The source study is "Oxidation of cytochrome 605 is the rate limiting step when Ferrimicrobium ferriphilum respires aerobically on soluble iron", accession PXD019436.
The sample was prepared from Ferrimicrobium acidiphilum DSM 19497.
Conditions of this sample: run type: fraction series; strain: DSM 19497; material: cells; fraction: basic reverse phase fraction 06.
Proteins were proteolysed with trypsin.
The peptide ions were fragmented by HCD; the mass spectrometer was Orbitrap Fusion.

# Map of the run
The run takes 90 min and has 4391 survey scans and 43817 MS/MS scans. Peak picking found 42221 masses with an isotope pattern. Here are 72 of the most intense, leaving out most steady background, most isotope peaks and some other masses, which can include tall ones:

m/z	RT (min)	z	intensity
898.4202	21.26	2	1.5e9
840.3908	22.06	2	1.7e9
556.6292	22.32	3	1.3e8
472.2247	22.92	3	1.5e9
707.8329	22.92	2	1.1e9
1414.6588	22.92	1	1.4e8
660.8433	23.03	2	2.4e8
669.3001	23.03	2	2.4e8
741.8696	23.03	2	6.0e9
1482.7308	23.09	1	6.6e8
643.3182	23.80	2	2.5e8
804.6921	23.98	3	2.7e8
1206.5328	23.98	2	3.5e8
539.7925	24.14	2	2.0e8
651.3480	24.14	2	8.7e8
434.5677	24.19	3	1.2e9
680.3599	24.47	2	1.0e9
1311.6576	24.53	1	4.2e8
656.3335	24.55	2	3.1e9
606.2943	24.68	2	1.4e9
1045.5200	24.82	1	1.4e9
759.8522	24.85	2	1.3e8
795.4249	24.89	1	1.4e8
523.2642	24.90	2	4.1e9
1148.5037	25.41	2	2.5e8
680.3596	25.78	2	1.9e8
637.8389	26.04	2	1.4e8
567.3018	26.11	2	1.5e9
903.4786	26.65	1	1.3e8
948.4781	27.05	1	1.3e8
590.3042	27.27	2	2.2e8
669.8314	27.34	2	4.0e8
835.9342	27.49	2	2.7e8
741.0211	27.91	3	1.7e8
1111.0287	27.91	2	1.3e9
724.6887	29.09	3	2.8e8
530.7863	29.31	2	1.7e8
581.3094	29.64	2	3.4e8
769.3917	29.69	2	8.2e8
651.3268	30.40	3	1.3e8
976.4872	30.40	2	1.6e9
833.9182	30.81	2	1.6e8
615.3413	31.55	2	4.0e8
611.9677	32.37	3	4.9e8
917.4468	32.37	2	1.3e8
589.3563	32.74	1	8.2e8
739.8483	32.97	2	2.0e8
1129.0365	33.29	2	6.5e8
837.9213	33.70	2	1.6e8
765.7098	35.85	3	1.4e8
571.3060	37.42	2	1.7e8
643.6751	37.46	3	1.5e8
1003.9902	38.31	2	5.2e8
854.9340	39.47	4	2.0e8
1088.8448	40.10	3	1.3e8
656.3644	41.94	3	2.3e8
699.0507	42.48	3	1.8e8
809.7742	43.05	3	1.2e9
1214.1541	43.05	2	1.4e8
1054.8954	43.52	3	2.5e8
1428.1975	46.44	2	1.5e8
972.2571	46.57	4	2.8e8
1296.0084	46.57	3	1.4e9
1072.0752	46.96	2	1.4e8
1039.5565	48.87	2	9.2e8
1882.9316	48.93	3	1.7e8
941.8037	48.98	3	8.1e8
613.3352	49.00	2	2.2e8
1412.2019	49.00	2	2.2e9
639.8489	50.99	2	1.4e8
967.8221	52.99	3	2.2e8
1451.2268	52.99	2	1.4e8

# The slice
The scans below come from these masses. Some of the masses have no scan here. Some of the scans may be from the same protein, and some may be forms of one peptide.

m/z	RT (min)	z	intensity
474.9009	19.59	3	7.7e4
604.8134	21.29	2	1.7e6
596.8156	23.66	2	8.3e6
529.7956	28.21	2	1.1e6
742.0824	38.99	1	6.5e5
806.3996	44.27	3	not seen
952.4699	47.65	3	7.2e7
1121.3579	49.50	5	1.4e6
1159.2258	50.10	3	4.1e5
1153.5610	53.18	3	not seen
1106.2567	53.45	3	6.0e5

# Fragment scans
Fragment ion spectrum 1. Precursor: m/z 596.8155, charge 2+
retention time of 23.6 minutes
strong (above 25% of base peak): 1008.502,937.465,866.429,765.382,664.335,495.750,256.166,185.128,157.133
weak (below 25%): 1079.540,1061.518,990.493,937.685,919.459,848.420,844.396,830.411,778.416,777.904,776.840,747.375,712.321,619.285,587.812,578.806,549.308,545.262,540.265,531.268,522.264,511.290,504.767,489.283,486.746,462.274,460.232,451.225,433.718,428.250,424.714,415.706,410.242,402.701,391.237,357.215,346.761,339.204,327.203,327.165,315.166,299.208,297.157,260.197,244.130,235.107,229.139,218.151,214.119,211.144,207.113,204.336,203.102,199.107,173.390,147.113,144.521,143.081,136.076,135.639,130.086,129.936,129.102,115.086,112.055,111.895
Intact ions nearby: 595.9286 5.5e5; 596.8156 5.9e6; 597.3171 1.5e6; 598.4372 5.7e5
Peptide: LAAATTN[Deamidated]SAMIK
Posterior probability: 0.99
Runners-up: none found
Source protein: Oligopeptide-binding protein AppA (appA2, A0A0D8FSY8)
Labelled peaks: 147.11: y1 +K; 260.20: y2 +I; 391.24: y3 +M; 462.27: y4 +A; 549.31: y5 +S; 664.34: y6 +N[Deamidated]; 765.38: y7 +T; 866.43: y8 +T; 433.72: y8^2; 937.47: y9 +A; 1008.50: y10 +A; 1079.54: y11 +A; 185.13: b2 +LA; 256.17: b3 +A; 327.20: b4 +A; 428.25: b5 +T; 129.10: y1-H2O; 130.09: y1-NH3; 747.38: y7-H2O; 848.42: y8-H2O; 424.71: y8-H2O^2; 919.46: y9-H2O; 460.23: y9-H2O^2; 990.49: y10-H2O; 495.75: y10-H2O^2; 531.27: y11-H2O^2; 410.24: b5-H2O; 511.29: b6-H2O; 157.13: a2; 299.21: a4; 587.81: parent-H2O^2; 115.09: internal AA-CO; 143.08: internal AA; 203.10: internal TT; 214.12: internal AAA; 244.13: internal AAT; 315.17: internal AAAT

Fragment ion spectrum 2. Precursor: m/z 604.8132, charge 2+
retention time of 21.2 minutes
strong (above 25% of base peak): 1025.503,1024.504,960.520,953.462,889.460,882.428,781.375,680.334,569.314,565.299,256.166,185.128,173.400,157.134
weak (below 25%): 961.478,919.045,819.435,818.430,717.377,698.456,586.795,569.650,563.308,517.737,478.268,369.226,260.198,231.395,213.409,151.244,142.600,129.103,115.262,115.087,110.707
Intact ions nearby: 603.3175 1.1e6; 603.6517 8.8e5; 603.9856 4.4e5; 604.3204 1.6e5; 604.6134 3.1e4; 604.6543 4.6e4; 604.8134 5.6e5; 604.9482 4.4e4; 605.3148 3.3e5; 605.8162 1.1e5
Against scan 1, this peptide measures about 16.00 Da heavier. Recurring here: scan 1's b2, b3 and y2. Shifted by that mass: that scan's y4 to 478.27, y5 to 565.30, y6 to 680.33, y7 to 781.38, y8 to 882.43.
Peptide: LAAATTN[Deamidated]SAM[Oxidation]IK
Posterior probability: 0.99
Runners-up: none found
Source protein: Oligopeptide-binding protein AppA (appA2, A0A0D8FSY8)
Labelled peaks: 260.20: y2 +IK; 478.27: y4 +AM[Oxidation]; 565.30: y5 +S; 680.33: y6 +N[Deamidated]; 781.38: y7 +T; 882.43: y8 +T; 953.46: y9 +A; 1024.50: y10 +A; 185.13: b2 +LA; 256.17: b3 +A; 129.10: y1-H2O; 717.38: y7-CH4SO; 818.43: y8-CH4SO; 889.46: y9-CH4SO; 157.13: a2; 819.44: y8-CH4SO+i; 1025.50: y10+i

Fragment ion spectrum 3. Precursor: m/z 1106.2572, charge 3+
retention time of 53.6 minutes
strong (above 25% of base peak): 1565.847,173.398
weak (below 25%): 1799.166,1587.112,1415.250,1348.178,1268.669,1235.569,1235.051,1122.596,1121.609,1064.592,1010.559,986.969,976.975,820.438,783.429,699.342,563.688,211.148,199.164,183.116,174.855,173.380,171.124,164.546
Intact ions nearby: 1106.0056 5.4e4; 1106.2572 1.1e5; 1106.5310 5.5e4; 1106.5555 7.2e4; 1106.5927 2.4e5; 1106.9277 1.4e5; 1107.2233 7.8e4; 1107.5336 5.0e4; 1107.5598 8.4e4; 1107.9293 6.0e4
Peptide: SPGTLGADIVVGEGQSLGIPLSFGGPYLGLFAAR
Posterior probability: 0.60
Runners-up: none found
Source protein: Putative glycine dehydrogenase (Decarboxylating) subunit 1 (gcvPA, A0A0D8FYA5), if the peptide is right
Labelled peaks: 1064.59: y10; 1121.61: y11 +G; 1268.67: y12 +F; 1565.85: y15 +PLS; 783.43: y15^2; 699.34: b8; 1010.56: b11 +IVV

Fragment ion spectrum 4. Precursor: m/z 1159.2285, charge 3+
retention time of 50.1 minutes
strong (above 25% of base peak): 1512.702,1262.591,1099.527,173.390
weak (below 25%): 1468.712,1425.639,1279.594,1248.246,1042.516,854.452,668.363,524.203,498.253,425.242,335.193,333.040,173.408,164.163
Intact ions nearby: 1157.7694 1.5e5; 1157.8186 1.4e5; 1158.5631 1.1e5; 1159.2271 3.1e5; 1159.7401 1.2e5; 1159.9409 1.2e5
Peptide: ATYPLQEVM[Oxidation]YTQAPVIDLYYGGMWGLYSTK picked at isotope +1
Posterior probability: 0.85
Runners-up: none found
Source protein: Oligopeptide-binding protein AppA (appA2, A0A0D8FSY8)
Labelled peaks: 335.19: y3 +STK; 498.25: y4 +Y; 668.36: y6 +GL; 854.45: y7 +W; 1042.52: y9 +GM; 1099.53: y10 +G; 1262.59: y11 +Y; 1425.64: y12 +Y; 1512.70: b13; 425.24: internal PVID

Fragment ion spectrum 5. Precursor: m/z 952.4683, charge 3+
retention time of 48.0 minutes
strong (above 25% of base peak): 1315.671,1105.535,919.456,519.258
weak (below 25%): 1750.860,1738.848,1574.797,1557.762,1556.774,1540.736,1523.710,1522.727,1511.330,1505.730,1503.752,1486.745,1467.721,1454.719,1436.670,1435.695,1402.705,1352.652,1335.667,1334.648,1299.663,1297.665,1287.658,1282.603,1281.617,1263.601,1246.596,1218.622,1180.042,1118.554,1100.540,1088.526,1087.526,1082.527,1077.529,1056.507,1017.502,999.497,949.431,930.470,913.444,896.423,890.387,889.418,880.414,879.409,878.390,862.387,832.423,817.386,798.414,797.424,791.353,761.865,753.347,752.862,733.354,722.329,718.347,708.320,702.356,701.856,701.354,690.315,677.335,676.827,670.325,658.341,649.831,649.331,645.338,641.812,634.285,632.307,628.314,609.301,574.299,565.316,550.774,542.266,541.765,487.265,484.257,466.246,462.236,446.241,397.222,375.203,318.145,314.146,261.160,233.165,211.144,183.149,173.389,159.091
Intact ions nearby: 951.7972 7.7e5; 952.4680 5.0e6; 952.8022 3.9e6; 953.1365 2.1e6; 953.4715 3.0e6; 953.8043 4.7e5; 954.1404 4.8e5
Peptide: unassigned

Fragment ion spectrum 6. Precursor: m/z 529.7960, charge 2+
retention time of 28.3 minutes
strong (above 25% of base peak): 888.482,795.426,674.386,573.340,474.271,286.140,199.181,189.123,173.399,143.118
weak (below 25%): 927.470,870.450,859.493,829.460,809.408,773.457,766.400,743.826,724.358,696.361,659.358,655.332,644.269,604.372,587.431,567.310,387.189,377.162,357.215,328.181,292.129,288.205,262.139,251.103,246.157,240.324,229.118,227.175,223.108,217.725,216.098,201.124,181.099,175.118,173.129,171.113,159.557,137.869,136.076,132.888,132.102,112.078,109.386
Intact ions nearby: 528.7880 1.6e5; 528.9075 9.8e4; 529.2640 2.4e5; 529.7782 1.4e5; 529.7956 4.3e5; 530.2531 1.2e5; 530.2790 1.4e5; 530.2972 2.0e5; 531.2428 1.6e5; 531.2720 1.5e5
Peptide: GIDVTVVEAR
Posterior probability: 0.99
Runners-up: none found
Source protein: Anaerobic glycerol-3-phosphate dehydrogenase subunit A (glpA, A0A0D8FT75)
Labelled peaks: 175.12: y1 +R; 246.16: y2 +A; 474.27: y4 +VE; 573.34: y5 +V; 674.39: y6 +T; 773.46: y7 +V; 888.48: y8 +D; 171.11: b2 +GI; 286.14: b3 +D; 567.31: b6-H2O; 795.43: b8-H2O; 143.12: a2; 173.13: internal VT-CO; 201.12: internal VT; 229.12: internal ID

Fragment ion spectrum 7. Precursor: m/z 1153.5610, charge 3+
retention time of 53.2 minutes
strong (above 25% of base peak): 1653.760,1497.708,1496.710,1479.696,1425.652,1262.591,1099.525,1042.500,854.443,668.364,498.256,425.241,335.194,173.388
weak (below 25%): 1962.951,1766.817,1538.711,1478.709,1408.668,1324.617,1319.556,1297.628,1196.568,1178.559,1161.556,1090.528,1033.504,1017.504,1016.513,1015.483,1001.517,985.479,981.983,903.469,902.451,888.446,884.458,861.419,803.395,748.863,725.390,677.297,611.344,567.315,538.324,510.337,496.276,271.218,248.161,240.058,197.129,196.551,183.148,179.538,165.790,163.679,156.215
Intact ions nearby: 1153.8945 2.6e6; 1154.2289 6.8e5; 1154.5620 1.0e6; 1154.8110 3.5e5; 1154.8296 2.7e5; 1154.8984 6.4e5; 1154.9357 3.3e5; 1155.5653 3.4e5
Peptide: ATYPLQEVMYTQAPVIDLYYGGMWGLYSTK
Posterior probability: 0.99
Runners-up: none found
Source protein: Oligopeptide-binding protein AppA (appA2, A0A0D8FSY8)
Labelled peaks: 248.16: y2 +TK; 335.19: y3 +S; 498.26: y4 +Y; 611.34: y5 +L; 668.36: y6 +G; 854.44: y7 +W; 985.48: y8 +M; 1042.50: y9 +G; 1099.53: y10 +G; 1262.59: y11 +Y; 1538.71: y13 +LY; 1653.76: y14 +D; 1962.95: y17 +PVI; 981.98: y17^2; 1017.50: y18^2 +A; 803.40: b7; 902.45: b8 +V; 1033.50: b9 +M; 1196.57: b10 +Y; 1297.63: b11 +T; 1425.65: b12 +Q; 1496.71: b13 +A; 884.46: b8-H2O; 1015.48: b9-H2O; 1178.56: b10-H2O; 1408.67: b12-NH3; 1478.71: b13-H2O; 1479.70: b13-NH3; 197.13: internal PV; 425.24: internal PVID; 538.32: internal PVIDL; 567.32: internal PLQEV; 1497.71: b13+i

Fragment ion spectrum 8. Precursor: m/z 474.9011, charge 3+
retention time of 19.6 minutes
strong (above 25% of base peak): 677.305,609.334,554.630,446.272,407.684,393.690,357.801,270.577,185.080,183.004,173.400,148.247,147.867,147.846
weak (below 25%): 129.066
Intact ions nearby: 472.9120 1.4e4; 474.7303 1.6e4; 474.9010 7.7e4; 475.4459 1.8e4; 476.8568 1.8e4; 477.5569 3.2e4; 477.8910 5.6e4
Peptide: RNYDGAHYLASR
Posterior probability: 0.90
Runners-up: none found
Source protein: Putative glycine dehydrogenase (Decarboxylating) subunit 1 (gcvPA, A0A0D8FYA5)
Labelled peaks: 446.27: y4; 609.33: y5 +Y; 677.31: b6; 407.68: b7^2 +H

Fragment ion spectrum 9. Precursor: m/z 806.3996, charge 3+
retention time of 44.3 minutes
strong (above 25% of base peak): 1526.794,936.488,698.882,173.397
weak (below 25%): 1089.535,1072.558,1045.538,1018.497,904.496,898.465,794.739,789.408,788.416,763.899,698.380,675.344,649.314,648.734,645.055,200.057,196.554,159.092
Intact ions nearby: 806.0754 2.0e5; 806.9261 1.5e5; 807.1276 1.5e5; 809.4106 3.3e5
Peptide: WSNGTPFTPADVVFTFDM[Oxidation]LKK
Posterior probability: 0.90
Runners-up: none found
Source protein: Oligopeptide-binding protein AppA (appA2, A0A0D8FSY8)
Labelled peaks: 898.47: y7; 1045.54: y8 +F; 1526.79: y13; 763.90: y13^2; 936.49: y16^2 +PFT; 1072.56: y19^2 +NGT; 159.09: immonium W

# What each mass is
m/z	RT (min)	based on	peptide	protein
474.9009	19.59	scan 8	RNYDGAHYLASR	gcvPA
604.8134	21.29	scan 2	LAAATTN[Deamidated]SAM[Oxidation]IK	appA2
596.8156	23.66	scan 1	LAAATTN[Deamidated]SAMIK	appA2
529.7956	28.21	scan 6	GIDVTVVEAR	glpA
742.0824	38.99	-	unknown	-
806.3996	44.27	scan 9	WSNGTPFTPADVVFTFDM[Oxidation]LKK	appA2
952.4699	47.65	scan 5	unknown	-
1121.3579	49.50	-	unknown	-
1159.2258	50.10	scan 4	ATYPLQEVM[Oxidation]YTQAPVIDLYYGGMWGLYSTK picked at isotope +1	appA2
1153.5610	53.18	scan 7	ATYPLQEVMYTQAPVIDLYYGGMWGLYSTK	appA2
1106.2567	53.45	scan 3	SPGTLGADIVVGEGQSLGIPLSFGGPYLGLFAAR (uncertain)	gcvPA, if the peptide is right

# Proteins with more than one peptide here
- Scans 1, 2, 4, 7 and 9: 3 peptides of Oligopeptide-binding protein AppA (appA2, A0A0D8FSY8). These scans cover residues 122-142 and 491-532 of its 564 residues.